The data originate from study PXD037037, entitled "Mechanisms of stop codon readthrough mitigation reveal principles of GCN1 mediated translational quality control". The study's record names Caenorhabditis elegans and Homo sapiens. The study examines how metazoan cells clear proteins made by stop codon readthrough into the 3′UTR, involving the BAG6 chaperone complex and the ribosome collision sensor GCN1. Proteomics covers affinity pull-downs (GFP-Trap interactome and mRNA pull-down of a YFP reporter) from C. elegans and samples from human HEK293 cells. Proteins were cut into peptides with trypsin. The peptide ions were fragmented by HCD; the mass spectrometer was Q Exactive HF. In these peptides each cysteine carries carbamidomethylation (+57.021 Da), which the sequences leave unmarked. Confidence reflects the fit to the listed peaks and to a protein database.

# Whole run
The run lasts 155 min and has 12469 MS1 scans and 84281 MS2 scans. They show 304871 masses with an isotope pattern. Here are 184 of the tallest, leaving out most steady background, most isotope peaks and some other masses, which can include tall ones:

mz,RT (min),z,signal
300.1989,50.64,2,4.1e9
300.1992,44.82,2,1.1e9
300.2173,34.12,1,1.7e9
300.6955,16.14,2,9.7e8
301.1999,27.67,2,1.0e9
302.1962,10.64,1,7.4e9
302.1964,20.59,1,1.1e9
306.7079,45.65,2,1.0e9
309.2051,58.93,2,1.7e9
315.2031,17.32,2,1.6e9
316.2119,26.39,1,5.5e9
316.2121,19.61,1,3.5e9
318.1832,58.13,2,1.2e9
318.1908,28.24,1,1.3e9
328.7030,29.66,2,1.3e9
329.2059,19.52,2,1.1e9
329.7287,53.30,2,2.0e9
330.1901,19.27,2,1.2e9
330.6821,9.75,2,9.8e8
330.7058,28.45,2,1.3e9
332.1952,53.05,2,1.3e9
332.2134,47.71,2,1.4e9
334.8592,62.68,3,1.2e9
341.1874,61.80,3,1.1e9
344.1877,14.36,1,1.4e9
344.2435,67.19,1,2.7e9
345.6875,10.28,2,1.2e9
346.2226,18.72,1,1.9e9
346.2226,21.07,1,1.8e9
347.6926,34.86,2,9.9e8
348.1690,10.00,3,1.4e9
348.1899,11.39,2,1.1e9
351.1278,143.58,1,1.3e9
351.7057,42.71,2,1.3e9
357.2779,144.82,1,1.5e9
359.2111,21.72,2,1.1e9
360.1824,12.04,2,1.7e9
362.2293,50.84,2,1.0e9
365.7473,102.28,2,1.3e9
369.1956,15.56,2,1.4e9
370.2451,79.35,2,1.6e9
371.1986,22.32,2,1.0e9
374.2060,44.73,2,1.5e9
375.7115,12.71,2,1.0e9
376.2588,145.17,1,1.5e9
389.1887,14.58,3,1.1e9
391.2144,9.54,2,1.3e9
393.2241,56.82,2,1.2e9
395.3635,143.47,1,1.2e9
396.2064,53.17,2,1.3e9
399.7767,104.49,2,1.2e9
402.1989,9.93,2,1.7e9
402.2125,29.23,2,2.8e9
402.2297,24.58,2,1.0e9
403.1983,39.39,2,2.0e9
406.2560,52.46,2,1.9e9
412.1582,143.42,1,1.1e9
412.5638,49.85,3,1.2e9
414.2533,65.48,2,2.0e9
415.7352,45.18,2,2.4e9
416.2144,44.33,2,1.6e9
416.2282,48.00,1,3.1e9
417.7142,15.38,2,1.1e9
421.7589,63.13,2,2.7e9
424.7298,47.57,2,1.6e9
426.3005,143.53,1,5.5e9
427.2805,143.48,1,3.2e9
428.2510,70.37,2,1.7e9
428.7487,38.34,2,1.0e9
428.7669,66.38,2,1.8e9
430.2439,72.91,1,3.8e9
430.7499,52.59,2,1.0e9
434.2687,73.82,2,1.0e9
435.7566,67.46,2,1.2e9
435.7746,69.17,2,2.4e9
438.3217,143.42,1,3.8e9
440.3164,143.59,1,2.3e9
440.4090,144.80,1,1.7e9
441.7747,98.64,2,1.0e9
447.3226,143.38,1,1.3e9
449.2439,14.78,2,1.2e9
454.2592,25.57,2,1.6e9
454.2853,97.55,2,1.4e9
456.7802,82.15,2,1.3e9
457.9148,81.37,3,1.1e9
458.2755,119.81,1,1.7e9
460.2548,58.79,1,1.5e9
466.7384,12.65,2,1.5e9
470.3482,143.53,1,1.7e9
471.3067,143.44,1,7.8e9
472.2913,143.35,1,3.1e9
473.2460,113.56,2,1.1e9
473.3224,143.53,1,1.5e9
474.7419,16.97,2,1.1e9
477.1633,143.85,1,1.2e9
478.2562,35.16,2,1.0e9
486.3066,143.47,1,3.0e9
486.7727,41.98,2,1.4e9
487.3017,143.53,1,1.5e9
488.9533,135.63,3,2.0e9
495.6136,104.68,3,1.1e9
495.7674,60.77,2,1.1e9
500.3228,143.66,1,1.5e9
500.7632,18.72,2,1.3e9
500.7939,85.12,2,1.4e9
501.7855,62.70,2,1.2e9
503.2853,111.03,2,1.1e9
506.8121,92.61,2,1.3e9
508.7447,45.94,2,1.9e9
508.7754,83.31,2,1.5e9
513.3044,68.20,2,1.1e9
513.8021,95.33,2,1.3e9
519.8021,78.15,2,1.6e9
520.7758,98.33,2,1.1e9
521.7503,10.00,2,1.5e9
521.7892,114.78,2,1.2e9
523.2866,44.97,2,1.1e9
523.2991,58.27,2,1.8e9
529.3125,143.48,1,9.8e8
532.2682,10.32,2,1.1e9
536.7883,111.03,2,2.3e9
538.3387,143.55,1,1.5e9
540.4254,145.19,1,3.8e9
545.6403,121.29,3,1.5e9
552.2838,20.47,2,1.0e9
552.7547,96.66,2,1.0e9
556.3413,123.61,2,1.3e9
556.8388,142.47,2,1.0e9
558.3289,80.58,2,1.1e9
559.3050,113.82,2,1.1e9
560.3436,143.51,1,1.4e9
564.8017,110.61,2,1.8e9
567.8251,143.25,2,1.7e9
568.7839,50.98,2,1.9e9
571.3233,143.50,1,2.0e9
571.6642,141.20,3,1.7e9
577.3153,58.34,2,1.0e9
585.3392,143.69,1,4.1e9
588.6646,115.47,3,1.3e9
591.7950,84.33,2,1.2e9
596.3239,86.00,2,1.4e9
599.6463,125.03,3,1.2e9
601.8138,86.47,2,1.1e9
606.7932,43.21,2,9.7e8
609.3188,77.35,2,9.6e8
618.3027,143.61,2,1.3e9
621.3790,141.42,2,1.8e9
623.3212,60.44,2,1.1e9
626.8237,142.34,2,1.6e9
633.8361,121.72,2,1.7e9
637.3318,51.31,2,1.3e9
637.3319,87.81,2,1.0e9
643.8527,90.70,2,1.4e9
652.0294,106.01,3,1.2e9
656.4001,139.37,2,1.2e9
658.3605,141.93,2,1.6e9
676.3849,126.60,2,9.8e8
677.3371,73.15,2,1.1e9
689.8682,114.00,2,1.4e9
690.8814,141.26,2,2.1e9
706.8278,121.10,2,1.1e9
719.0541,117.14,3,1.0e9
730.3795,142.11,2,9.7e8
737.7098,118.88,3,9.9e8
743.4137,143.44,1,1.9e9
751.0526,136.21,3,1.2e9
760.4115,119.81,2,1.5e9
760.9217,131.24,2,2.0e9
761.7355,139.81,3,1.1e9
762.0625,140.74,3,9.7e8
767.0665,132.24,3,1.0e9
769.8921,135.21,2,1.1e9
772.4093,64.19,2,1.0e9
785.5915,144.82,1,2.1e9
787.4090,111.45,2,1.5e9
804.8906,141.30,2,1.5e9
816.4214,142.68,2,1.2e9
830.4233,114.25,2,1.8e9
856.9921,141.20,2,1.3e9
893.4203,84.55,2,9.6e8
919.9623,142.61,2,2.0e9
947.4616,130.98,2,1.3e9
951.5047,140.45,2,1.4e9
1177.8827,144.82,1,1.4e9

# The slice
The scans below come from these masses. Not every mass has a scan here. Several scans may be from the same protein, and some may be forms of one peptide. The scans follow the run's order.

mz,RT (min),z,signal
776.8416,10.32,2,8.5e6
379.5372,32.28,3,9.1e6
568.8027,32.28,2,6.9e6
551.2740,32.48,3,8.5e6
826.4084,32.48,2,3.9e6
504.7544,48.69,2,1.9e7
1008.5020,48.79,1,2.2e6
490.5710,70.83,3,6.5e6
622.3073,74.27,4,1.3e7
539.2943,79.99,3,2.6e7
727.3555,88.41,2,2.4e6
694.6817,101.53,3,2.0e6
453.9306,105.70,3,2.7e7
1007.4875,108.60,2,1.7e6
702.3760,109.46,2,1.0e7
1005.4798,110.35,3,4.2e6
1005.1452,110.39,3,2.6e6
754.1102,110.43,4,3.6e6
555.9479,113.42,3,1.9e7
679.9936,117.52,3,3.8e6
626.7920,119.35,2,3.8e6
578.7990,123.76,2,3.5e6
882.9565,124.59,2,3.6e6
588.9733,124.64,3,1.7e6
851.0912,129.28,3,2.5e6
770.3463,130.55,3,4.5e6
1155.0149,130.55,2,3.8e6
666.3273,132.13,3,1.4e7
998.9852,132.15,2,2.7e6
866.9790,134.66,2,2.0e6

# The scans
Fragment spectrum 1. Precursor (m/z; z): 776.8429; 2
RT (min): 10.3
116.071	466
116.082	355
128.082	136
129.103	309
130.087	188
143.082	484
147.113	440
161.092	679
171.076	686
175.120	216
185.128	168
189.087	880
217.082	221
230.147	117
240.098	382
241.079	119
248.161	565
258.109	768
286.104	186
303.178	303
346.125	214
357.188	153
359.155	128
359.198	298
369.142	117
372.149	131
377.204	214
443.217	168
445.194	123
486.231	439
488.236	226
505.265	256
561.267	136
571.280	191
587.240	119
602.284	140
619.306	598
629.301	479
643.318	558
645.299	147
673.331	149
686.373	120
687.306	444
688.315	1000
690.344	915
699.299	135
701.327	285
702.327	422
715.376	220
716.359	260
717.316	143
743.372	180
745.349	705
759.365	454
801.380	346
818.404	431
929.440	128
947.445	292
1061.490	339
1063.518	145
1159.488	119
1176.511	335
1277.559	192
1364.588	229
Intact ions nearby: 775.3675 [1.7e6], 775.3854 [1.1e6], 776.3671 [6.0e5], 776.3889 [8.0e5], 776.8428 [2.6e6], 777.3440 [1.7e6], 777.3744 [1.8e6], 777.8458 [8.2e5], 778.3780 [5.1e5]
Call: STSTDNEQANQETK (0.99)
Protein: K+/Cl-Cotransporter (kcc-1, S6FWN4)
Matched peaks: y1+ at 147.11; y2+ at 248.16; y3+ at 377.20; y4+ at 505.27; y5+ at 619.31; y6+ at 690.34; y7+ at 818.40; y8+ at 947.45; y9+ at 1061.49; y10+ at 1176.51; y11+ at 1277.56; y12+ at 1364.59; b2+ at 189.09; y1-H2O+ at 129.10; y1-NH3+ at 130.09; y4-NH3+ at 488.24; y5-NH3+ at 602.28; y7-NH3+ at 801.38; y8-H2O+ at 929.44; y10-NH3+ at 1159.49; b2-H2O+ at 171.08; b3-H2O+ at 258.11; b4-H2O+ at 359.16; a2+ at 161.09; int. TD at 217.08

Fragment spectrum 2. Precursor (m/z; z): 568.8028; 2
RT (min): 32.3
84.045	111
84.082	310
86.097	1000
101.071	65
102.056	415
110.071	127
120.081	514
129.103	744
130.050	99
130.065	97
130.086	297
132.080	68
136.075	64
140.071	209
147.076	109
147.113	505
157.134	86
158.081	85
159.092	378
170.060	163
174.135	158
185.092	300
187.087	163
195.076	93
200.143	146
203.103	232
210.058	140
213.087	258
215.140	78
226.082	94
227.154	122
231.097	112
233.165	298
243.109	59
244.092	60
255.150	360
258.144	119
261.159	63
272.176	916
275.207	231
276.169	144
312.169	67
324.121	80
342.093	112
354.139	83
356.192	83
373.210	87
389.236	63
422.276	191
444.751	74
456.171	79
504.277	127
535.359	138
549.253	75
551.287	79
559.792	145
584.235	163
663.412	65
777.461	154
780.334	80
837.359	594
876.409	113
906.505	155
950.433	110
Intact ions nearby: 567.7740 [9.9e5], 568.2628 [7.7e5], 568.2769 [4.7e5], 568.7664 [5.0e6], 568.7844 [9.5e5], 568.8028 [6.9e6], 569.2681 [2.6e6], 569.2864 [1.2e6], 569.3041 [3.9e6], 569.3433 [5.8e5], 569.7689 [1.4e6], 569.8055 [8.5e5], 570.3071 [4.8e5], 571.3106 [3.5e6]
Call: ETENQLFKK (0.99)
Protein: Vitellogenin-3 (vit-3, Q9N4J2)
Matched peaks: y1+ at 147.11; y2+ at 275.21; y3+ at 422.28; y4+ at 535.36; y5+ at 663.41; y6+ at 777.46; y6++ at 389.24; y7+ at 906.51; y8++ at 504.28; b2+ at 231.10; y1-H2O+ at 129.10; y1-NH3+ at 130.09; y7-H2O++ at 444.75; b2-H2O+ at 213.09; b4-H2O+ at 456.17; b5-H2O+ at 584.24; a1+ at 102.06; a2+ at 203.10; parent-H2O++ at 559.79; int. NQL at 356.19; Imm-E-H2O at 84.05; Imm-K-NH3 at 84.08; Imm-L/I at 86.10; Imm-Q at 101.07; Imm-F at 120.08

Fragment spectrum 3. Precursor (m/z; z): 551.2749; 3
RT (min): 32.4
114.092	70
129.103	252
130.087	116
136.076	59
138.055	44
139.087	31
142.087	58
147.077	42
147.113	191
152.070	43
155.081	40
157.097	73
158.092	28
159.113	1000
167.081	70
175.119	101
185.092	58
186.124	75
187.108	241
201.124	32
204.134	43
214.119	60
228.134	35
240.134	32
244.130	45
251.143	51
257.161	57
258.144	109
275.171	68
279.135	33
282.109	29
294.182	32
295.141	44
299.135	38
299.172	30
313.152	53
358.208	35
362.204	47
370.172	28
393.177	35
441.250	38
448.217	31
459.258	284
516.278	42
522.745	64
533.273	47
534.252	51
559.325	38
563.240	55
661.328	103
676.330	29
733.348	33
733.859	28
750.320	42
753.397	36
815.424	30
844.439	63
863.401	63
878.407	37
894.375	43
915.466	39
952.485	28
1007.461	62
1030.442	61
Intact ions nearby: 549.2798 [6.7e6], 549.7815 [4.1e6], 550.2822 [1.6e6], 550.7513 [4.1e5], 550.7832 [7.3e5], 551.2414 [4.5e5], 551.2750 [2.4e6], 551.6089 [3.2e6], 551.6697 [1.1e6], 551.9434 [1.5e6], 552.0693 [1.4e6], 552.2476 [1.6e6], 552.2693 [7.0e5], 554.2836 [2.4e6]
Call: SVGSPSNAHNEIPSQK (0.99)
Protein: Chondroitin proteoglycan 4 domain-containing protein (gldi-5, Q17966)
Matched peaks: y1+ at 147.11; y2+ at 275.17; y3+ at 362.20; y4+ at 459.26; y7+ at 815.42; y8+ at 952.49; y12++ at 661.33; y14++ at 733.35; b2+ at 187.11; b3+ at 244.13; y1-H2O+ at 129.10; y1-NH3+ at 130.09; y2-H2O+ at 257.16; y2-NH3+ at 258.14; y4-H2O+ at 441.25; b4-H2O+ at 313.15; a2+ at 159.11; int. VG at 157.10; int. SP-H2O at 167.08; int. SP at 185.09; int. PSN at 299.14; int. PSNA at 370.17

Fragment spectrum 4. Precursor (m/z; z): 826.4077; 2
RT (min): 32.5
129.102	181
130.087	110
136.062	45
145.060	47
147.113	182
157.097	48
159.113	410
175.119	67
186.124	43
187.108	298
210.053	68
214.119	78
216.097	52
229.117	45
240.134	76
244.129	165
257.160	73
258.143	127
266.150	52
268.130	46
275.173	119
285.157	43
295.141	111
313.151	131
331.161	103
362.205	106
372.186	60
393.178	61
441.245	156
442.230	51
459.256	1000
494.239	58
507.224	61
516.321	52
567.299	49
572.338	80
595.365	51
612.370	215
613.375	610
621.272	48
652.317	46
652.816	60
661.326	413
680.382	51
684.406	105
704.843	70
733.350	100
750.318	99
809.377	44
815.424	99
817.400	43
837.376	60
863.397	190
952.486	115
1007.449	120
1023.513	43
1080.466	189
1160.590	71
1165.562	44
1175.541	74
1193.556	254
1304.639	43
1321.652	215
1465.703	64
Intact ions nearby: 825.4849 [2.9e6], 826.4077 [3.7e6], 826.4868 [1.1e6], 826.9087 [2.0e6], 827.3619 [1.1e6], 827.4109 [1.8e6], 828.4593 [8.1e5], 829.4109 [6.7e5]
The same neutral mass as scan 3, in a different charge state and at about the same time. Recurring here: scan 3's y1+, y2+, y3+, y4+, y7+, y8+, y12++ and y14++.
Call: SVGSPSNAHNEIPSQK (0.99)
Protein: Chondroitin proteoglycan 4 domain-containing protein (gldi-5, Q17966)
Matched peaks: y1+ at 147.11; y2+ at 275.17; y3+ at 362.21; y4+ at 459.26; y5+ at 572.34; y7+ at 815.42; y8+ at 952.49; y9+ at 1023.51; y12+ at 1321.65; y12++ at 661.33; y13++ at 704.84; y14+ at 1465.70; y14++ at 733.35; b2+ at 187.11; b3+ at 244.13; b4+ at 331.16; b9+ at 837.38; b11+ at 1080.47; b12+ at 1193.56; y1-H2O+ at 129.10; y1-NH3+ at 130.09; y2-H2O+ at 257.16; y2-NH3+ at 258.14; y4-H2O+ at 441.25; y4-NH3+ at 442.23; y12-NH3+ at 1304.64; y12-H2O++ at 652.32; y12-NH3++ at 652.82; b4-H2O+ at 313.15; b12-H2O+ at 1175.54; a2+ at 159.11; a12+ at 1165.56; parent-H2O++ at 817.40; int. GS at 145.06; int. VG at 157.10; int. SQ at 216.10; int. HNEI at 494.24; int. PSNAHN at 621.27

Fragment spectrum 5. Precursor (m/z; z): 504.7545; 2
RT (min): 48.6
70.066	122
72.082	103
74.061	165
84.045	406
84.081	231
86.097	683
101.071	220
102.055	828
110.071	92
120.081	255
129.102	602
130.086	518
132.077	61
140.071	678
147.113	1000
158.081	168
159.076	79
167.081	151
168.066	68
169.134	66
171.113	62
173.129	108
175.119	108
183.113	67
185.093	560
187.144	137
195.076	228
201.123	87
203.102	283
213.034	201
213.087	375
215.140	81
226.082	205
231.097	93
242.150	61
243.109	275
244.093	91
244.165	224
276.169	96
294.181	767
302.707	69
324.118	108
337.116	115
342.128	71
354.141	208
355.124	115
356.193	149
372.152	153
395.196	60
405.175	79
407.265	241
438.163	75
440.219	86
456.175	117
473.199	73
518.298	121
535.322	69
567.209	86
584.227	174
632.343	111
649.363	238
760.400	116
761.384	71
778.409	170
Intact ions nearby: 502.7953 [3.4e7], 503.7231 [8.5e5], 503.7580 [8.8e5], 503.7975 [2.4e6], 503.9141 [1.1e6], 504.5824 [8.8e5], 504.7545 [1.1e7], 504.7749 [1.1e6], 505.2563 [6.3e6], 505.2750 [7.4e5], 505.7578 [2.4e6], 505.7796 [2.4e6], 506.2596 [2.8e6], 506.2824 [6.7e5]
Compared with scan 2, the neutral mass is about 128.10 Da lighter. Recurring here: that scan's b2+ and y1+. Shifted by that mass: scan 2's y3+ to 294.18 (y2+ here), y4+ to 407.27 (y3+ here), y5+ to 535.32 (y4+ here), y6+ to 649.36 (y5+ here), y7+ to 778.41 (y6+ here).
Call: ETENQLFK (0.99)
Protein: Vitellogenin-3 (vit-3, Q9N4J2)
Matched peaks: y1+ at 147.11; y2+ at 294.18; y3+ at 407.27; y4+ at 535.32; y5+ at 649.36; y6+ at 778.41; b2+ at 231.10; y1-H2O+ at 129.10; y1-NH3+ at 130.09; y2-H2O+ at 276.17; y4-NH3+ at 518.30; y5-NH3+ at 632.34; y6-H2O+ at 760.40; y6-NH3+ at 761.38; b2-H2O+ at 213.09; b3-H2O+ at 342.13; b4-H2O+ at 456.18; b5-H2O+ at 584.23; a1+ at 102.06; a2+ at 203.10; int. EN-H2O at 226.08; int. QL at 242.15; int. NQ at 243.11; int. EN at 244.09; int. ENQ-H2O at 354.14; int. NQL at 356.19; int. ENQ at 372.15; int. TENQ at 473.20; Imm-T at 74.06; Imm-E-H2O at 84.05; Imm-K-NH3 at 84.08; Imm-L/I at 86.10; Imm-Q at 101.07; Imm-F at 120.08

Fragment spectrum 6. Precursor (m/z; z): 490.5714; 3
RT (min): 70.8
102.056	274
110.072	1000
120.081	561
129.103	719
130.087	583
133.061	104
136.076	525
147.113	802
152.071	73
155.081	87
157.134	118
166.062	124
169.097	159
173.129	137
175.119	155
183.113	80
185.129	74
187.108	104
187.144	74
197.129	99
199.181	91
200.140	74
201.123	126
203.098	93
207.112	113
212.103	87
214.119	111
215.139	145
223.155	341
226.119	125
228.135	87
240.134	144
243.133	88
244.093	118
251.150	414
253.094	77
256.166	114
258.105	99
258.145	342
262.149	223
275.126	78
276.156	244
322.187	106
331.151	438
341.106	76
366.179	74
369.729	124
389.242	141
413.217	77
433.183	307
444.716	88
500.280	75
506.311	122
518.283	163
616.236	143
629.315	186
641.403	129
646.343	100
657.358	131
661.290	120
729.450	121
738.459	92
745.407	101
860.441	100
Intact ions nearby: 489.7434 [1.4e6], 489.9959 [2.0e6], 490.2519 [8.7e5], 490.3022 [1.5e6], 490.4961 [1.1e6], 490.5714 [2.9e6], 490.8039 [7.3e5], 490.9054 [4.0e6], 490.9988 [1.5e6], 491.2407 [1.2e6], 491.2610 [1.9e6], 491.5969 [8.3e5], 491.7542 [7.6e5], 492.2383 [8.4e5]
Call: M[Oxidation]PDHLDVQELEK (0.99)
Protein: NUCleoBindin homolog (nucb-1, Q8MQ51)
Matched peaks: y1+ at 147.11; y2+ at 276.16; y3+ at 389.24; y4+ at 518.28; y5+ at 646.34; y6+ at 745.41; y7+ at 860.44; y1-H2O+ at 129.10; y1-NH3+ at 130.09; y2-H2O+ at 258.15; y5-NH3+ at 629.32; b4-CH4SO+ at 433.18; int. DHL at 366.18; Imm-E at 102.06; Imm-H at 110.07

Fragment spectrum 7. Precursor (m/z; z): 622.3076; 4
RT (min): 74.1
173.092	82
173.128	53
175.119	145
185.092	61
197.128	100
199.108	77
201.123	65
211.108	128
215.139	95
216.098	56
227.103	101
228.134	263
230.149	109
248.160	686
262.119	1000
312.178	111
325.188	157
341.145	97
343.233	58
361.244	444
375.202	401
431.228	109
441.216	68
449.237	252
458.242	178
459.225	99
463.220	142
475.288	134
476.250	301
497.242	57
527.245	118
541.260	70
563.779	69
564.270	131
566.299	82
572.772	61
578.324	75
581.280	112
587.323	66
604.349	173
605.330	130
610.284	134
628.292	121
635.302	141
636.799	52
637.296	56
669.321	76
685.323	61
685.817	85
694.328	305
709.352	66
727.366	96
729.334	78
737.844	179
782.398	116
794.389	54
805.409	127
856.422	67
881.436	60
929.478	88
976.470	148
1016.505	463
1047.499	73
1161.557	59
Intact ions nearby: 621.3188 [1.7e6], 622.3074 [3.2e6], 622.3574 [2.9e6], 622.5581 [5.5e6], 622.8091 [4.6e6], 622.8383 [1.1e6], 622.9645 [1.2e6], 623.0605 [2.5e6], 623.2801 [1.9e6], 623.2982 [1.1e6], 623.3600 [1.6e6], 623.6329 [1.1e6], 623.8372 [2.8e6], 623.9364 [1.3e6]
Call: TAPVQSDTVISPENAGNGLADHHR (0.99)
Protein: K+/Cl-Cotransporter (kcc-1, S6FWN4)
Matched peaks: y1+ at 175.12; y2+ at 312.18; y3+ at 449.24; y4+ at 564.27; y5+ at 635.30; y7+ at 805.41; y9+ at 976.47; y10+ at 1047.50; y11+ at 1161.56; y11++ at 581.28; y13++ at 694.33; y13+++ at 463.22; y14++ at 737.84; y15++ at 794.39; b2+ at 173.09; y3-H2O+ at 431.23; y11-NH3++ at 572.77; y12-H2O++ at 636.80; y13-H2O++ at 685.32; y13-NH3++ at 685.82; y14-NH3++ at 729.33; b6-H2O+ at 566.30; b9-H2O+ at 881.44; int. PVQ at 325.19; int. PEN at 341.15; int. PVQSD at 527.25; int. PVQSDT at 628.29; y12-H2O++ iso1 at 637.30

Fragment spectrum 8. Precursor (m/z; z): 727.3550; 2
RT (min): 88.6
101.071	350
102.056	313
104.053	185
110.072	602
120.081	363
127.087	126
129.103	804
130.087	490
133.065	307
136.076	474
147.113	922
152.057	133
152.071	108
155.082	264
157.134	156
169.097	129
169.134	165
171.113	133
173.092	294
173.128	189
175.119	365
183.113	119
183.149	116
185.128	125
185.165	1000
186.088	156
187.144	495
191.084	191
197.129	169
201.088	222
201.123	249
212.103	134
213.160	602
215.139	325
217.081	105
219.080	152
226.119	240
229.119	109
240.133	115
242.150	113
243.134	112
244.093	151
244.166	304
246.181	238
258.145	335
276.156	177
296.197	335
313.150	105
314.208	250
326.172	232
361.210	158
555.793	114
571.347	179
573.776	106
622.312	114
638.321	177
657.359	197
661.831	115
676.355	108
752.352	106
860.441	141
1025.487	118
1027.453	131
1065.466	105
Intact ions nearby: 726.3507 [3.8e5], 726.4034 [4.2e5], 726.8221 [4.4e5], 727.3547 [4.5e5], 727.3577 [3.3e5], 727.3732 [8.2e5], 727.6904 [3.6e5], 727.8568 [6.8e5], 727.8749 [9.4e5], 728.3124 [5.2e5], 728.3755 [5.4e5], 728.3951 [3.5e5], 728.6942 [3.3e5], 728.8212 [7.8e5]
Compared with scan 6, the neutral mass is about 16.00 Da lighter. Shared peaks include scan 6's y1+, y2+ and y7+.
Call: MPDHLDVQELEK (0.99)
Protein: NUCleoBindin homolog (nucb-1, Q8MQ51)
Matched peaks: y1+ at 147.11; y2+ at 276.16; y7+ at 860.44; y9++ at 555.79; y11++ at 661.83; b9+ at 1065.47; y1-H2O+ at 129.10; y1-NH3+ at 130.09; y2-H2O+ at 258.15; Imm-Q at 101.07; Imm-E at 102.06; Imm-M at 104.05; Imm-H at 110.07

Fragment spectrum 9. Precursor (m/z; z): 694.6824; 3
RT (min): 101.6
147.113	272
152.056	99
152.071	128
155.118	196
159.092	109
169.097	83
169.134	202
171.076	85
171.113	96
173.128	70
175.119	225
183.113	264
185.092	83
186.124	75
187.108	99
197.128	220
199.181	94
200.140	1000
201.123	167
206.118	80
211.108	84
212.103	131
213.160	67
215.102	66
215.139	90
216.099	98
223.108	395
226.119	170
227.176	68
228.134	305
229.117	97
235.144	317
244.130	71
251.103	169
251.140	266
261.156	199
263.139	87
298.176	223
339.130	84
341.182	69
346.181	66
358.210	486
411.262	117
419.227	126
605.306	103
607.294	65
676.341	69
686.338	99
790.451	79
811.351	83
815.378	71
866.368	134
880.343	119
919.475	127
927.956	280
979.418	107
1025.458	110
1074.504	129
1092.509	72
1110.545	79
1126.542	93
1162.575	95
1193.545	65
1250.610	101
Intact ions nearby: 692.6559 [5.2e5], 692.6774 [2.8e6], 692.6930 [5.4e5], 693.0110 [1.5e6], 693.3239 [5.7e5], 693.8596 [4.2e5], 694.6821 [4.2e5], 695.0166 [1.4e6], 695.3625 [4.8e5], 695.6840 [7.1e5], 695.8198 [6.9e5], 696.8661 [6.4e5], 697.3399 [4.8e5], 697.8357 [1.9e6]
Call: NISTASVGDRELYAWGTNK (0.90)
Protein: K+/Cl-Cotransporter (kcc-1, S6FWN4)
Matched peaks: y1+ at 147.11; y2+ at 261.16; y4+ at 419.23; y5+ at 605.31; y6+ at 676.34; y17++ at 927.96; b2+ at 228.13; y2-NH3+ at 244.13; b2-NH3+ at 211.11; a2+ at 200.14; Imm-W at 159.09

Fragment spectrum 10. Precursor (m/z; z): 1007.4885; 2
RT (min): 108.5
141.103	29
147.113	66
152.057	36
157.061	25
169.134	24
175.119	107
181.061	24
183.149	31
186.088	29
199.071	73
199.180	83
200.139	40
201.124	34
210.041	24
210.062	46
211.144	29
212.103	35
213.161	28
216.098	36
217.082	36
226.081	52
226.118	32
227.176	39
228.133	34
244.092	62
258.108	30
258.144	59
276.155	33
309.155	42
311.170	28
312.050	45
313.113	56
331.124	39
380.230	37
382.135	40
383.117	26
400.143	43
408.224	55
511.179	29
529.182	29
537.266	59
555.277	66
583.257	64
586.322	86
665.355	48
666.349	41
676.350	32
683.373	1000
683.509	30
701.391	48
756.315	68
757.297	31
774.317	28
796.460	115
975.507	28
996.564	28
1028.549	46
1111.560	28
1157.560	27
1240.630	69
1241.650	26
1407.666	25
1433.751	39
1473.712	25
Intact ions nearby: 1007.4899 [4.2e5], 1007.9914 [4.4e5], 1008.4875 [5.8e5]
Call: ENSSENLDESILPPNVEK (0.99)
Protein: Transmembrane protein 245 (CELE_M01F1.4, Q21453)
Matched peaks: y1+ at 147.11; y2+ at 276.16; y5+ at 586.32; y6+ at 683.37; y7+ at 796.46; y9+ at 996.56; y11+ at 1240.63; b2+ at 244.09; b3+ at 331.12; b7+ at 774.32; y2-H2O+ at 258.14; y6-H2O+ at 665.36; y6-NH3+ at 666.35; b2-H2O+ at 226.08; b3-H2O+ at 313.11; b4-H2O+ at 400.14; b5-H2O+ at 529.18; b7-H2O+ at 756.32; b7-NH3+ at 757.30; a2+ at 216.10; int. LP-CO at 183.15; int. SE-H2O at 199.07; int. IL-CO at 199.18; int. NL-CO at 200.14; int. SI at 201.12; int. LP at 211.14; int. PN at 212.10; int. SE at 217.08; int. IL at 227.18; int. NL at 228.13; int. PPN at 309.16; int. PNV at 311.17; int. PPNV at 408.22; int. PPNVE at 537.27

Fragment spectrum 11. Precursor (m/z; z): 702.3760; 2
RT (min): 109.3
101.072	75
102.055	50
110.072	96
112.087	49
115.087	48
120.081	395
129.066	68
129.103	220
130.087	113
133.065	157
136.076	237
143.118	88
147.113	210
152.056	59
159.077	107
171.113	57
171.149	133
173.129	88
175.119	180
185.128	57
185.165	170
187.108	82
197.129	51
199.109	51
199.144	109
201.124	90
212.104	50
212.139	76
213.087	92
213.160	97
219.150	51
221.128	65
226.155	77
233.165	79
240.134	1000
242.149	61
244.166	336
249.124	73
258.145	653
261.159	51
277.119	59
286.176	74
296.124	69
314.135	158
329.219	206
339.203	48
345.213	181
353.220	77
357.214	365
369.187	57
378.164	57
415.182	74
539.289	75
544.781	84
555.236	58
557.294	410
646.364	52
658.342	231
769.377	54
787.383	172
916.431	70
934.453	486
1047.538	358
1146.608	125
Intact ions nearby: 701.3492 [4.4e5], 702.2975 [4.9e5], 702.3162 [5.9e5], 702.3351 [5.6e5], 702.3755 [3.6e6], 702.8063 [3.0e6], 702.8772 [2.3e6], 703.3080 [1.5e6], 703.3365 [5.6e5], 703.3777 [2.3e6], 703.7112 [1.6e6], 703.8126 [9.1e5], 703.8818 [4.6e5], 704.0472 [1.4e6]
Call: ASVVIFETPDTPK (0.99)
Protein: K+/Cl-Cotransporter (kcc-1, S6FWN4)
Matched peaks: y1+ at 147.11; y2+ at 244.17; y3+ at 345.21; y5+ at 557.29; y6+ at 658.34; y7+ at 787.38; y8+ at 934.45; y9+ at 1047.54; y10+ at 1146.61; b2+ at 159.08; b3+ at 258.15; b4+ at 357.21; y1-H2O+ at 129.10; y1-NH3+ at 130.09; y2-H2O+ at 226.16; y7-H2O+ at 769.38; b3-H2O+ at 240.13; b4-H2O+ at 339.20; a4+ at 329.22; int. TP-CO at 171.11; int. VV-CO at 171.15; int. VI-CO at 185.17; int. SV at 187.11; int. TP at 199.11; int. VV at 199.14; int. PD at 213.09; int. VI at 213.16; int. IF-CO at 233.17; int. FE-CO at 249.12; int. IF at 261.16; int. FE at 277.12; int. SVV at 286.18; int. TPD-H2O at 296.12; int. TPD at 314.14; int. FET at 378.16; int. TPDT at 415.18; Imm-E at 102.06; Imm-F at 120.08

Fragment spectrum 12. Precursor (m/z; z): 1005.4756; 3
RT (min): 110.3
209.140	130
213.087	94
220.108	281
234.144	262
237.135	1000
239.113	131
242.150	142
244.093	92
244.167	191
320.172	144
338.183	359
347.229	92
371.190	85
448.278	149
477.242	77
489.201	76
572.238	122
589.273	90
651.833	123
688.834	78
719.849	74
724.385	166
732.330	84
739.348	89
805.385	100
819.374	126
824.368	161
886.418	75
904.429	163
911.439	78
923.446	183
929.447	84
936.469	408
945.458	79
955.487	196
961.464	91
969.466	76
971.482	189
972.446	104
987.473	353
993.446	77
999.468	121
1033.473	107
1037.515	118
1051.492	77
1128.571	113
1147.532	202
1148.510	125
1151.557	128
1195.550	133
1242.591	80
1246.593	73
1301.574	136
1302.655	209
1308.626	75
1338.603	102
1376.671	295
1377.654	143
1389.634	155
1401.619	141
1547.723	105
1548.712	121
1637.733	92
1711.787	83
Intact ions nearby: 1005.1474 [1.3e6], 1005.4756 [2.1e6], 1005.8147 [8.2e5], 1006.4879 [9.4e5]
Call: VHTLQCQFLDSHGNPQNTPDFETLSK via the M+1 peak (0.90)
Protein: Chondroitin proteoglycan 4 domain-containing protein (gldi-5, Q17966)
Matched peaks: y2+ at 234.14; y3+ at 347.23; y4+ at 448.28; y6+ at 724.39; y8+ at 936.47; y9+ at 1037.52; y10+ at 1151.56; y12+ at 1376.67; y12++ at 688.83; y14+ at 1547.72; y16++ at 886.42; y23++ at 1338.60; b2+ at 237.14; b3+ at 338.18; b6+ at 739.35; b10+ at 1242.59; b14+ at 1637.73; b14++ at 819.37; b3-H2O+ at 320.17; a2+ at 209.14; parent-NH3+++ at 999.47; int. PD at 213.09; int. HT at 239.11; int. LQ at 242.15; int. PDFE at 489.20

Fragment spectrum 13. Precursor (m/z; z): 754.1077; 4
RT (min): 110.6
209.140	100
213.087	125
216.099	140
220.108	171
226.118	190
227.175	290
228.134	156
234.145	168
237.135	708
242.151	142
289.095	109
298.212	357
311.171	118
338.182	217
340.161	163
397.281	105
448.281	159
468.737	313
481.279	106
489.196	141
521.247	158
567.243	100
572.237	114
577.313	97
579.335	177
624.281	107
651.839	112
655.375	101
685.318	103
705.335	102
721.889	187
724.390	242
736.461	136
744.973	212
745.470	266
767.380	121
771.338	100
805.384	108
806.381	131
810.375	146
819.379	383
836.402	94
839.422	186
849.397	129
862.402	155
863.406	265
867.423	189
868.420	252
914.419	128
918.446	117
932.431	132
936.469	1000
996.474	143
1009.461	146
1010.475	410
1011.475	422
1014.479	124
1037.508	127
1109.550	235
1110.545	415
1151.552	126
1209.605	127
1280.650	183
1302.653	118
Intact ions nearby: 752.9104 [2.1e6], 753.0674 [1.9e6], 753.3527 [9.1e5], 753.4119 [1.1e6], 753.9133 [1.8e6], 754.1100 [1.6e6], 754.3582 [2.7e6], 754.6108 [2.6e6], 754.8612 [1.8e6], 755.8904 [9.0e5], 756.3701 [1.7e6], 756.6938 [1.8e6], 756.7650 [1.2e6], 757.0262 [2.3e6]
Call: VHTLQCQFLDSHGNPQNTPDFETLSK (0.99)
Protein: Chondroitin proteoglycan 4 domain-containing protein (gldi-5, Q17966)
Matched peaks: y2+ at 234.15; y4+ at 448.28; y5+ at 577.31; y6+ at 724.39; y7+ at 839.42; y8+ at 936.47; y8++ at 468.74; y9+ at 1037.51; y10+ at 1151.55; b2+ at 237.14; b3+ at 338.18; b5+ at 579.34; b7+ at 867.42; b8+ at 1014.48; b14++ at 819.38; y8-H2O+ at 918.45; b7-H2O+ at 849.40; b8-H2O+ at 996.47; b9-H2O+ at 1109.55; b9-NH3+ at 1110.55; b14-H2O++ at 810.38; a2+ at 209.14; int. PD at 213.09; int. NT at 216.10; int. PQ at 226.12; int. LQ at 242.15; int. QC at 289.10; int. NPQ at 340.16; int. PDFE at 489.20

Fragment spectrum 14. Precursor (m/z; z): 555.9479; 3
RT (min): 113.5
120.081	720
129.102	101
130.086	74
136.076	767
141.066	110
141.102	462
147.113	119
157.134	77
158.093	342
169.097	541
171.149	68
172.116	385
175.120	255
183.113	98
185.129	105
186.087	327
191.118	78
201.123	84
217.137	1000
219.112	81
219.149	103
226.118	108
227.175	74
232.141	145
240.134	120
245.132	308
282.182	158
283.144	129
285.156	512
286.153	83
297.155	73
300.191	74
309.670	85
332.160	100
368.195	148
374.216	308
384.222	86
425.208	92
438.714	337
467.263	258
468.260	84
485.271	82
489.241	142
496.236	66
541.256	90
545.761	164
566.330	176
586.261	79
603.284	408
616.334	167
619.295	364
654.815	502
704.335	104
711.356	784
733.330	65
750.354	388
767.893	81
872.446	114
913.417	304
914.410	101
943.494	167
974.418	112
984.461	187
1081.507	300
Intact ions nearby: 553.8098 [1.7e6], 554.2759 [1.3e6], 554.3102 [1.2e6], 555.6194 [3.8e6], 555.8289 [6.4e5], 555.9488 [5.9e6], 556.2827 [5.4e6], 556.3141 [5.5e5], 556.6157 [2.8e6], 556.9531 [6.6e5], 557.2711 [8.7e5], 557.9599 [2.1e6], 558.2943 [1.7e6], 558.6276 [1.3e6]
Call: MILAFVDEETREGR (0.99)
Protein: Calsequestrin (csq-1, Q20203)
Matched peaks: y1+ at 175.12; y2+ at 232.14; y5++ at 309.67; y7++ at 438.71; y9++ at 545.76; y10++ at 619.30; y11++ at 654.82; y12++ at 711.36; y13++ at 767.89; b2+ at 245.13; y1-NH3+ at 158.09; y8-NH3+ at 974.42; a2+ at 217.14; Imm-F at 120.08

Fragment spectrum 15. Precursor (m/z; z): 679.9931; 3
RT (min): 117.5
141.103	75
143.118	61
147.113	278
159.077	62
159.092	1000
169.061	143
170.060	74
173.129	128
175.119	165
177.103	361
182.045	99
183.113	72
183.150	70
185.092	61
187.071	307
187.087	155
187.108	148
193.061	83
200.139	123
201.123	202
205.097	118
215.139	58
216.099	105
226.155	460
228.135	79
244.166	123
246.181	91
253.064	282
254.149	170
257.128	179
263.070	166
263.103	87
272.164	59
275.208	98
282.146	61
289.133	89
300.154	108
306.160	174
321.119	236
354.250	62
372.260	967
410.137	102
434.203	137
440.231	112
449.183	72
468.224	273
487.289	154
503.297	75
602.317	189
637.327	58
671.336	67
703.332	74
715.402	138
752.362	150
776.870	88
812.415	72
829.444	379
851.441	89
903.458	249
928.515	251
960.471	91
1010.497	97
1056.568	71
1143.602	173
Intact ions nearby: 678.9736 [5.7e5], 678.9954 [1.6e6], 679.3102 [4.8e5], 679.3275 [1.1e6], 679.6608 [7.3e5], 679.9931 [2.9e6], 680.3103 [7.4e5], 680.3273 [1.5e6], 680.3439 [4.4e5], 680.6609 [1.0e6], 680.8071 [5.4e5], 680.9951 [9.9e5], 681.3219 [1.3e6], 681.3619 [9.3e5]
Call: EGIWFDM[Oxidation]SQVNLDDPKK (0.99)
Protein: Calsequestrin (csq-1, Q20203)
Matched peaks: y1+ at 147.11; y2+ at 275.21; y3+ at 372.26; y4+ at 487.29; y5+ at 602.32; y6+ at 715.40; y7+ at 829.44; y8+ at 928.52; y9+ at 1056.57; y10+ at 1143.60; y12++ at 703.33; y13++ at 776.87; b2+ at 187.07; b3+ at 300.15; y3-H2O+ at 354.25; y7-NH3+ at 812.42; y12-CH4SO++ at 671.34; b2-H2O+ at 169.06; b3-H2O+ at 282.15; b4-H2O+ at 468.22; a2+ at 159.08; a3+ at 272.16; int. QV-CO at 200.14; int. SQ at 216.10; int. PK at 226.16; int. QV at 228.14; int. DM[Oxidation] at 263.07; int. FD at 263.10; int. FDM[Oxidation] at 410.14; int. WFD at 449.18; Imm-W at 159.09

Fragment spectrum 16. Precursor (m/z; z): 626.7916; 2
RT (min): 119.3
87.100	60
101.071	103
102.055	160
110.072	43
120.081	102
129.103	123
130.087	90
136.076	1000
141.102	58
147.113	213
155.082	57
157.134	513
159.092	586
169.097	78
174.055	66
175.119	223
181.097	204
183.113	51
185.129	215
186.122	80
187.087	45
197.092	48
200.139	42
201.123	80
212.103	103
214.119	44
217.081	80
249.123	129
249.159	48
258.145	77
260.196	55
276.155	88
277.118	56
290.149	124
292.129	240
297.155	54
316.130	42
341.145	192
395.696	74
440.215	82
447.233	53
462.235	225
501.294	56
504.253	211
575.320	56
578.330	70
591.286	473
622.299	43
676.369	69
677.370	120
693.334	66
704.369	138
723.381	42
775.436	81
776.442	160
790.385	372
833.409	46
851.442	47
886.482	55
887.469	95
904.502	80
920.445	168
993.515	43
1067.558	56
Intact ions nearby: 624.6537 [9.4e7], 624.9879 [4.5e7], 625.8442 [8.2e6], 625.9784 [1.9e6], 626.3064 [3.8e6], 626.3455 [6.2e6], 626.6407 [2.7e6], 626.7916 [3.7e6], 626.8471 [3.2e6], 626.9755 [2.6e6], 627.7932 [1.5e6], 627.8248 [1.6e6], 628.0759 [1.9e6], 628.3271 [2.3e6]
Call: EFWPAQFGDR (0.99)
Protein: Putative UDP-glucuronosyltransferase ugt-58 (ugt-58, Q20086)
Matched peaks: y1+ at 175.12; y2+ at 290.15; y5+ at 622.30; y6+ at 693.33; y7+ at 790.39; y7++ at 395.70; b2+ at 277.12; a1+ at 102.06; a2+ at 249.12; int. PAQ at 297.16; Imm-Q at 101.07; Imm-F at 120.08; Imm-W at 159.09

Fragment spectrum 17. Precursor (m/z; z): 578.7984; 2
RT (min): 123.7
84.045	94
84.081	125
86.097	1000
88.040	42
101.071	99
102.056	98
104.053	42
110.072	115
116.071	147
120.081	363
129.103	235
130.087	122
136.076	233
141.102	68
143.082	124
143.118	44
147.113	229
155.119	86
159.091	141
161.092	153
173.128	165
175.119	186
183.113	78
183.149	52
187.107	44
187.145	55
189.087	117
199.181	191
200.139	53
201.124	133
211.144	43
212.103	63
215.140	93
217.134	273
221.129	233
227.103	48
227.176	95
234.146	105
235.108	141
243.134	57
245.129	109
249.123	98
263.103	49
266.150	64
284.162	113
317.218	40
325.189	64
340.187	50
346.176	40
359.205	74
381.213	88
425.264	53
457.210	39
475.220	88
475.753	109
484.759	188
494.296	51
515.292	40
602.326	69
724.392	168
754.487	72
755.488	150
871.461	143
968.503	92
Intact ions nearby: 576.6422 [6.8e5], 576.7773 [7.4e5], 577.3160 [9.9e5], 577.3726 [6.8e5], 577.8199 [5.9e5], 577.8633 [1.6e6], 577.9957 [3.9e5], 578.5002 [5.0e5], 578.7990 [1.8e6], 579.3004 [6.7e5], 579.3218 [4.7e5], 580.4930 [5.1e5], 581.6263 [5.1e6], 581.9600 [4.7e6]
Call: STPFTEIFSK (0.99)
Protein: Conserved plasma membrane protein (CELE_F54F7.6, Q20793)
Matched peaks: y1+ at 147.11; y2+ at 234.15; y3+ at 381.21; y4+ at 494.30; y6+ at 724.39; y7+ at 871.46; y8+ at 968.50; y8++ at 484.76; b2+ at 189.09; y1-H2O+ at 129.10; y1-NH3+ at 130.09; y8-H2O++ at 475.75; a2+ at 161.09; int. TPF at 346.18; int. PFTE at 475.22; Imm-E-H2O at 84.05; Imm-K-NH3 at 84.08; Imm-L/I at 86.10; Imm-E at 102.06; Imm-F at 120.08

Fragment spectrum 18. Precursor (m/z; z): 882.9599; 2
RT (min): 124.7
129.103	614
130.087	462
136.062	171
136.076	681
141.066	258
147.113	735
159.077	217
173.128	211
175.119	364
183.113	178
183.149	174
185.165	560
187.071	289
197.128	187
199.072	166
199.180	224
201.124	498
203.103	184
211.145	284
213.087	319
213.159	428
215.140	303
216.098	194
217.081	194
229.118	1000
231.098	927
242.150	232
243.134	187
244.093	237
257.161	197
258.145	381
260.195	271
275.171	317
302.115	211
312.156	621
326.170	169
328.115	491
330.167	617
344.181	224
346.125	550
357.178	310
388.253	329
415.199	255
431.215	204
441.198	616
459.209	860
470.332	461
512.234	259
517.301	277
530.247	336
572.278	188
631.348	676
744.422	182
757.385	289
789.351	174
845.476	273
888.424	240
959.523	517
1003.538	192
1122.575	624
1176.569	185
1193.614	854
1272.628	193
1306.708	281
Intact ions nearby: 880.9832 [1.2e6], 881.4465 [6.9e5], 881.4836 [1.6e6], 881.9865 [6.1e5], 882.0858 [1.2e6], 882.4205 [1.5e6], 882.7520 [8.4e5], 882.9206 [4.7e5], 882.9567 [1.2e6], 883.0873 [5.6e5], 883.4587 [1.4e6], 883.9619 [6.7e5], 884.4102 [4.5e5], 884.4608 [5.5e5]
Call: IDTEIAYNTINEIQK (0.99)
Protein: Conserved plasma membrane protein (CELE_F54F7.6, Q20793)
Matched peaks: y1+ at 147.11; y2+ at 275.17; y3+ at 388.25; y4+ at 517.30; y5+ at 631.35; y6+ at 744.42; y7+ at 845.48; y8+ at 959.52; y9+ at 1122.58; y10+ at 1193.61; y11+ at 1306.71; b2+ at 229.12; b3+ at 330.17; b4+ at 459.21; y1-H2O+ at 129.10; y1-NH3+ at 130.09; y2-H2O+ at 257.16; y2-NH3+ at 258.15; y10-NH3+ at 1176.57; b3-H2O+ at 312.16; b4-H2O+ at 441.20; a2+ at 201.12; a4+ at 431.22; int. TI-H2O at 197.13; int. DT-H2O at 199.07; int. TE-CO at 203.10; int. TE-H2O at 213.09; int. TI at 215.14; int. NT at 216.10; int. DT at 217.08; int. TE at 231.10; int. IQ at 242.15; int. EI at 243.13; int. NE at 244.09; int. TEI-H2O at 326.17; int. DTE-H2O at 328.12; int. TEI at 344.18; int. DTE at 346.13; int. INE at 357.18; Imm-Y at 136.08

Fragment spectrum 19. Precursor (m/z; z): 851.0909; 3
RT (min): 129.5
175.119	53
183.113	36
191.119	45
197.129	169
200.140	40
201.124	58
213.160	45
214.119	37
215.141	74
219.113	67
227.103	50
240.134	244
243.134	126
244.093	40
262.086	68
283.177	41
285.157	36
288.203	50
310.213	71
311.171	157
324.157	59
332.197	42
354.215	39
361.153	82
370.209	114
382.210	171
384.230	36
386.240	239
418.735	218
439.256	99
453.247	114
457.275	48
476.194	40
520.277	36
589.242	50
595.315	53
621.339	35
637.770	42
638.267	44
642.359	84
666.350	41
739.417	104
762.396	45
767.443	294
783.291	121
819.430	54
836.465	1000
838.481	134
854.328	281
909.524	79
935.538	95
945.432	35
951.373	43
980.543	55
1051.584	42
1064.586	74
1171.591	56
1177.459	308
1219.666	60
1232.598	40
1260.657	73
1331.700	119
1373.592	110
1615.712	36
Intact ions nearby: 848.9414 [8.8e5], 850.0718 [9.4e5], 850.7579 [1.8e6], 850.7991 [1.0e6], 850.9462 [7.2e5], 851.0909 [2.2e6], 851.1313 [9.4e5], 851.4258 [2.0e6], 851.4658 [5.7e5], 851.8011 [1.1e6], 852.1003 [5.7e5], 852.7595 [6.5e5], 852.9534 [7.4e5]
Call: none found

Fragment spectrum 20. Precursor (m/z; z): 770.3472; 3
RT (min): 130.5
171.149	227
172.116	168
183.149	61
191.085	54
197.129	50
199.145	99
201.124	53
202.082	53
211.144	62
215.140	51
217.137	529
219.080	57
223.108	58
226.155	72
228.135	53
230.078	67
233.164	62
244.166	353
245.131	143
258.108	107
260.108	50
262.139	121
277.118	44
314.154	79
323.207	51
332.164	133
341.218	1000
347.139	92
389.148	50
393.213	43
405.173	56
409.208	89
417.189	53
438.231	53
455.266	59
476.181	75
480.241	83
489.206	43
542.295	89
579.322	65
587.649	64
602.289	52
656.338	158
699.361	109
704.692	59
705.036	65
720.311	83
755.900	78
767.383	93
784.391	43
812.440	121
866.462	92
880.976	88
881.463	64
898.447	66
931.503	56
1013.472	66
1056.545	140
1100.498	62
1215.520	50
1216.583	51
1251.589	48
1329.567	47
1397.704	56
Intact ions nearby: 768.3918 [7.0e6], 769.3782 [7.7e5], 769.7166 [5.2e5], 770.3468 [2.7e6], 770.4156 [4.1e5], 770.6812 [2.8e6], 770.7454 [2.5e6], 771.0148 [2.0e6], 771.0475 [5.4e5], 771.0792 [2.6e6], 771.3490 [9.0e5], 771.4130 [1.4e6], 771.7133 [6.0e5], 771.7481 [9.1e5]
Call: MISMQEFLNDSDNQNSNPPK (0.99)
Protein: NUCleoBindin homolog (nucb-1, Q8MQ51)
Matched peaks: y2+ at 244.17; y3+ at 341.22; y4+ at 455.27; y4++ at 228.14; y5+ at 542.30; y6+ at 656.34; y7+ at 784.39; y8+ at 898.45; y9+ at 1013.47; y10+ at 1100.50; y11+ at 1215.52; y12+ at 1329.57; b2+ at 245.13; b3+ at 332.16; b6+ at 720.31; y2-H2O+ at 226.16; y3-H2O+ at 323.21; y4-NH3+ at 438.23; b3-H2O+ at 314.15; a2+ at 217.14; int. SM-CO at 191.09; int. IS at 201.12; int. NS at 202.08; int. SM at 219.08; int. ND at 230.08; int. QE at 258.11; int. MQ at 260.11; int. EF at 277.12; int. SMQ at 347.14; int. MQE at 389.15; int. SMQE at 476.18

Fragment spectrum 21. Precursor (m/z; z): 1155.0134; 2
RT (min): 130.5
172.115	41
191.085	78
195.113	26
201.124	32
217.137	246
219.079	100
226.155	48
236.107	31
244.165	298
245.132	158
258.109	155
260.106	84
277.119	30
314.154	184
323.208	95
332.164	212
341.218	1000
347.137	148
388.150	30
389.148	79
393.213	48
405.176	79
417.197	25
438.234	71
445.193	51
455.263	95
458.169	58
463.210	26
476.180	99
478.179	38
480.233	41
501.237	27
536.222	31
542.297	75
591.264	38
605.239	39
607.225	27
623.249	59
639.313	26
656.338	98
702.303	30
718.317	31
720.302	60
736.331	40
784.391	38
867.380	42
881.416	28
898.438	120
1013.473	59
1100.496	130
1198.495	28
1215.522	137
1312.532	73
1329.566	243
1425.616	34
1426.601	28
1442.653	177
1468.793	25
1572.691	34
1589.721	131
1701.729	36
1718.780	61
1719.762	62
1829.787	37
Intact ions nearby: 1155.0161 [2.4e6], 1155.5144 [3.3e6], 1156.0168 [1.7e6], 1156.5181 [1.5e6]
The same neutral mass as scan 20, at another charge and at about the same time. Recurring here: scan 20's y5+, y6+, y7+, y8+, y9+, y10+, y11+ and y12+.
Call: MISMQEFLNDSDNQNSNPPK (0.99)
Protein: NUCleoBindin homolog (nucb-1, Q8MQ51)
Matched peaks: y2+ at 244.17; y3+ at 341.22; y4+ at 455.26; y5+ at 542.30; y6+ at 656.34; y7+ at 784.39; y8+ at 898.44; y9+ at 1013.47; y10+ at 1100.50; y11+ at 1215.52; y12+ at 1329.57; y13+ at 1442.65; y14+ at 1589.72; y15+ at 1718.78; b2+ at 245.13; b3+ at 332.16; b4+ at 463.21; b5+ at 591.26; b6+ at 720.30; b7+ at 867.38; y2-H2O+ at 226.16; y3-H2O+ at 323.21; y4-NH3+ at 438.23; y6-NH3+ at 639.31; y8-NH3+ at 881.42; y11-NH3+ at 1198.50; y12-NH3+ at 1312.53; y13-NH3+ at 1425.62; y14-NH3+ at 1572.69; y15-NH3+ at 1701.73; y16-NH3+ at 1829.79; b3-H2O+ at 314.15; b4-H2O+ at 445.19; b6-H2O+ at 702.30; a2+ at 217.14; int. SM-CO at 191.09; int. PP at 195.11; int. IS at 201.12; int. SM at 219.08; int. QE at 258.11; int. MQ at 260.11; int. EF at 277.12; int. SMQ at 347.14; int. MQE at 389.15; int. QEF at 405.18; int. SMQE at 476.18; int. MQEF at 536.22

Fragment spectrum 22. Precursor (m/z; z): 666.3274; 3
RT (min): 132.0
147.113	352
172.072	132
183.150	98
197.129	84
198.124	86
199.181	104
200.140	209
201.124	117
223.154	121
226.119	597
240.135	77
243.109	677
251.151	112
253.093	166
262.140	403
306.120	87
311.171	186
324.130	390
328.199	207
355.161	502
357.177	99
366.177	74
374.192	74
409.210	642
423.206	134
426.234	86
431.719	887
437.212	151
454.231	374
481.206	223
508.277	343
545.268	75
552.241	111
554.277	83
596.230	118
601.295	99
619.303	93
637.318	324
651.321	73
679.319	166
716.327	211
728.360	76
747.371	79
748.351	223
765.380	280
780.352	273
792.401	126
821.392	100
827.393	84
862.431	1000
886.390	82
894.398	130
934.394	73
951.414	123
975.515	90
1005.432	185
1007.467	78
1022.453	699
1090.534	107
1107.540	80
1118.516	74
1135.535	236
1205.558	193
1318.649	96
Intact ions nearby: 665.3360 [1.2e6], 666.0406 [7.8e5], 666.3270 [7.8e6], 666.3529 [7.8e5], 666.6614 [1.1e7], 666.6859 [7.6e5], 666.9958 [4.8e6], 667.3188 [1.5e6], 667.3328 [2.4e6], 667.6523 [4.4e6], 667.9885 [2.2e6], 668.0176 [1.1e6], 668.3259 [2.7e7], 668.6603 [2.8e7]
Call: AGNIADHIDDLPQEVFDK (0.99)
Protein: NUCleoBindin homolog (nucb-1, Q8MQ51)
Matched peaks: y1+ at 147.11; y2+ at 262.14; y3+ at 409.21; y4+ at 508.28; y5+ at 637.32; y6+ at 765.38; y7+ at 862.43; y7++ at 431.72; y8+ at 975.52; y9+ at 1090.53; y10+ at 1205.56; y11+ at 1318.65; y12++ at 728.36; y14++ at 821.39; b3+ at 243.11; b7+ at 679.32; b8+ at 792.40; b10+ at 1022.45; b11+ at 1135.54; y5-H2O+ at 619.30; y6-H2O+ at 747.37; y6-NH3+ at 748.35; y7-NH3++ at 423.21; y11-NH3++ at 651.32; b10-NH3+ at 1005.43; b11-NH3+ at 1118.52; a11+ at 1107.54; int. GN at 172.07; int. PQ-CO at 198.12; int. HI-CO at 223.15; int. PQ at 226.12; int. HI at 251.15; int. DH at 253.09; int. ADH at 324.13; int. PQE at 355.16; int. QEV at 357.18; int. DHI at 366.18; int. IADH at 437.21; int. DLPQ at 454.23; int. DHID at 481.21; int. PQEVF at 601.30; int. PQEVFD at 716.33

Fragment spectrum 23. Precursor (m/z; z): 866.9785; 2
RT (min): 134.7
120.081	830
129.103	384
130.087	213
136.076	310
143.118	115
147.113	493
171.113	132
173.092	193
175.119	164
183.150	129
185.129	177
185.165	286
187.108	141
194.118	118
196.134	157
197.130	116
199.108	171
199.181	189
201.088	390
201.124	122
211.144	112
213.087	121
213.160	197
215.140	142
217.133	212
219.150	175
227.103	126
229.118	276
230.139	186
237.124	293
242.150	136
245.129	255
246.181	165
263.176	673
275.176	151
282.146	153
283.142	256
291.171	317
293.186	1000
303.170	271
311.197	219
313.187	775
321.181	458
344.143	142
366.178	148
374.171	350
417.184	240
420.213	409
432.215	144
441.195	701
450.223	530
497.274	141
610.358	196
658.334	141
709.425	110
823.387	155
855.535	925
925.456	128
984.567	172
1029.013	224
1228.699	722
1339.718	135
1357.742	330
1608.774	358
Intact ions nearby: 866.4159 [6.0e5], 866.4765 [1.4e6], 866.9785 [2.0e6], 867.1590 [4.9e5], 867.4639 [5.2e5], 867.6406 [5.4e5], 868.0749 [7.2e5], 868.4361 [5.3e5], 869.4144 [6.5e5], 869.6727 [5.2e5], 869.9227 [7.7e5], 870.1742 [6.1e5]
Call: unknown

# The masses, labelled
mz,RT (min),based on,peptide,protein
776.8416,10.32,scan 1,STSTDNEQANQETK,kcc-1
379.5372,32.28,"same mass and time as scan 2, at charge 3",ETENQLFKK,vit-3
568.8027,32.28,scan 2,ETENQLFKK,vit-3
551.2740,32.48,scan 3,SVGSPSNAHNEIPSQK,gldi-5
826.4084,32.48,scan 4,SVGSPSNAHNEIPSQK,gldi-5
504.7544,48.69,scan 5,ETENQLFK,vit-3
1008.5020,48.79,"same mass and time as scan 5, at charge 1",ETENQLFK,vit-3
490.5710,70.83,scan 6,M[Oxidation]PDHLDVQELEK,nucb-1
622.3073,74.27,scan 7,TAPVQSDTVISPENAGNGLADHHR,kcc-1
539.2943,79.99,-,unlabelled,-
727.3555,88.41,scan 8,MPDHLDVQELEK,nucb-1
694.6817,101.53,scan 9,NISTASVGDRELYAWGTNK,kcc-1
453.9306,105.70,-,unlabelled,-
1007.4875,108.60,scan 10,ENSSENLDESILPPNVEK,Transmembrane protein 245 (Q21453)
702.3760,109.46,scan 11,ASVVIFETPDTPK,kcc-1
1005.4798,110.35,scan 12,VHTLQCQFLDSHGNPQNTPDFETLSK via the M+1 peak,gldi-5
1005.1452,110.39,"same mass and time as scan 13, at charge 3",VHTLQCQFLDSHGNPQNTPDFETLSK,gldi-5
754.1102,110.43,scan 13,VHTLQCQFLDSHGNPQNTPDFETLSK,gldi-5
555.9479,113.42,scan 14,MILAFVDEETREGR,csq-1
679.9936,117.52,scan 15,EGIWFDM[Oxidation]SQVNLDDPKK,csq-1
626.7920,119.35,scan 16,EFWPAQFGDR,ugt-58
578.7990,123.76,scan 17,STPFTEIFSK,Conserved plasma membrane protein (Q20793)
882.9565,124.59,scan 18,IDTEIAYNTINEIQK,Conserved plasma membrane protein (Q20793)
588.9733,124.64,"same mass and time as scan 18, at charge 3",IDTEIAYNTINEIQK,Conserved plasma membrane protein (Q20793)
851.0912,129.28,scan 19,unlabelled,-
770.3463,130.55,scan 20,MISMQEFLNDSDNQNSNPPK,nucb-1
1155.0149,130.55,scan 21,MISMQEFLNDSDNQNSNPPK,nucb-1
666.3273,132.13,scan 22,AGNIADHIDDLPQEVFDK,nucb-1
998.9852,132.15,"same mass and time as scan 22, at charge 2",AGNIADHIDDLPQEVFDK,nucb-1
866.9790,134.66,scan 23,unlabelled,-

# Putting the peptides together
- Scans 1, 7, 9 and 11: 4 peptides of K+/Cl-Cotransporter (kcc-1, S6FWN4). These scans cover residues 65-77, 96-138 and 1058-1071 of its 1156 residues.
- Scans 2 and 5: 2 peptides of Vitellogenin-3 (vit-3, Q9N4J2). These scans cover residues 1514-1522 of its 1603 residues.
- Scans 3, 4, 12 and 13: 2 peptides of Chondroitin proteoglycan 4 domain-containing protein (gldi-5, Q17966). These scans cover residues 262-277 and 312-337 of its 397 residues.
- Scans 6, 8, 20, 21 and 22: 3 peptides of NUCleoBindin homolog (nucb-1, Q8MQ51). These scans cover residues 102-119, 150-161 and 324-343 of its 467 residues.
- Scans 14 and 15: 2 peptides of Calsequestrin (csq-1, Q20203). These scans cover residues 279-292 and 352-368 of its 417 residues.
- Scans 17 and 18: 2 peptides of Conserved plasma membrane protein (CELE_F54F7.6, Q20793). These scans cover residues 197-211 and 228-237 of its 363 residues.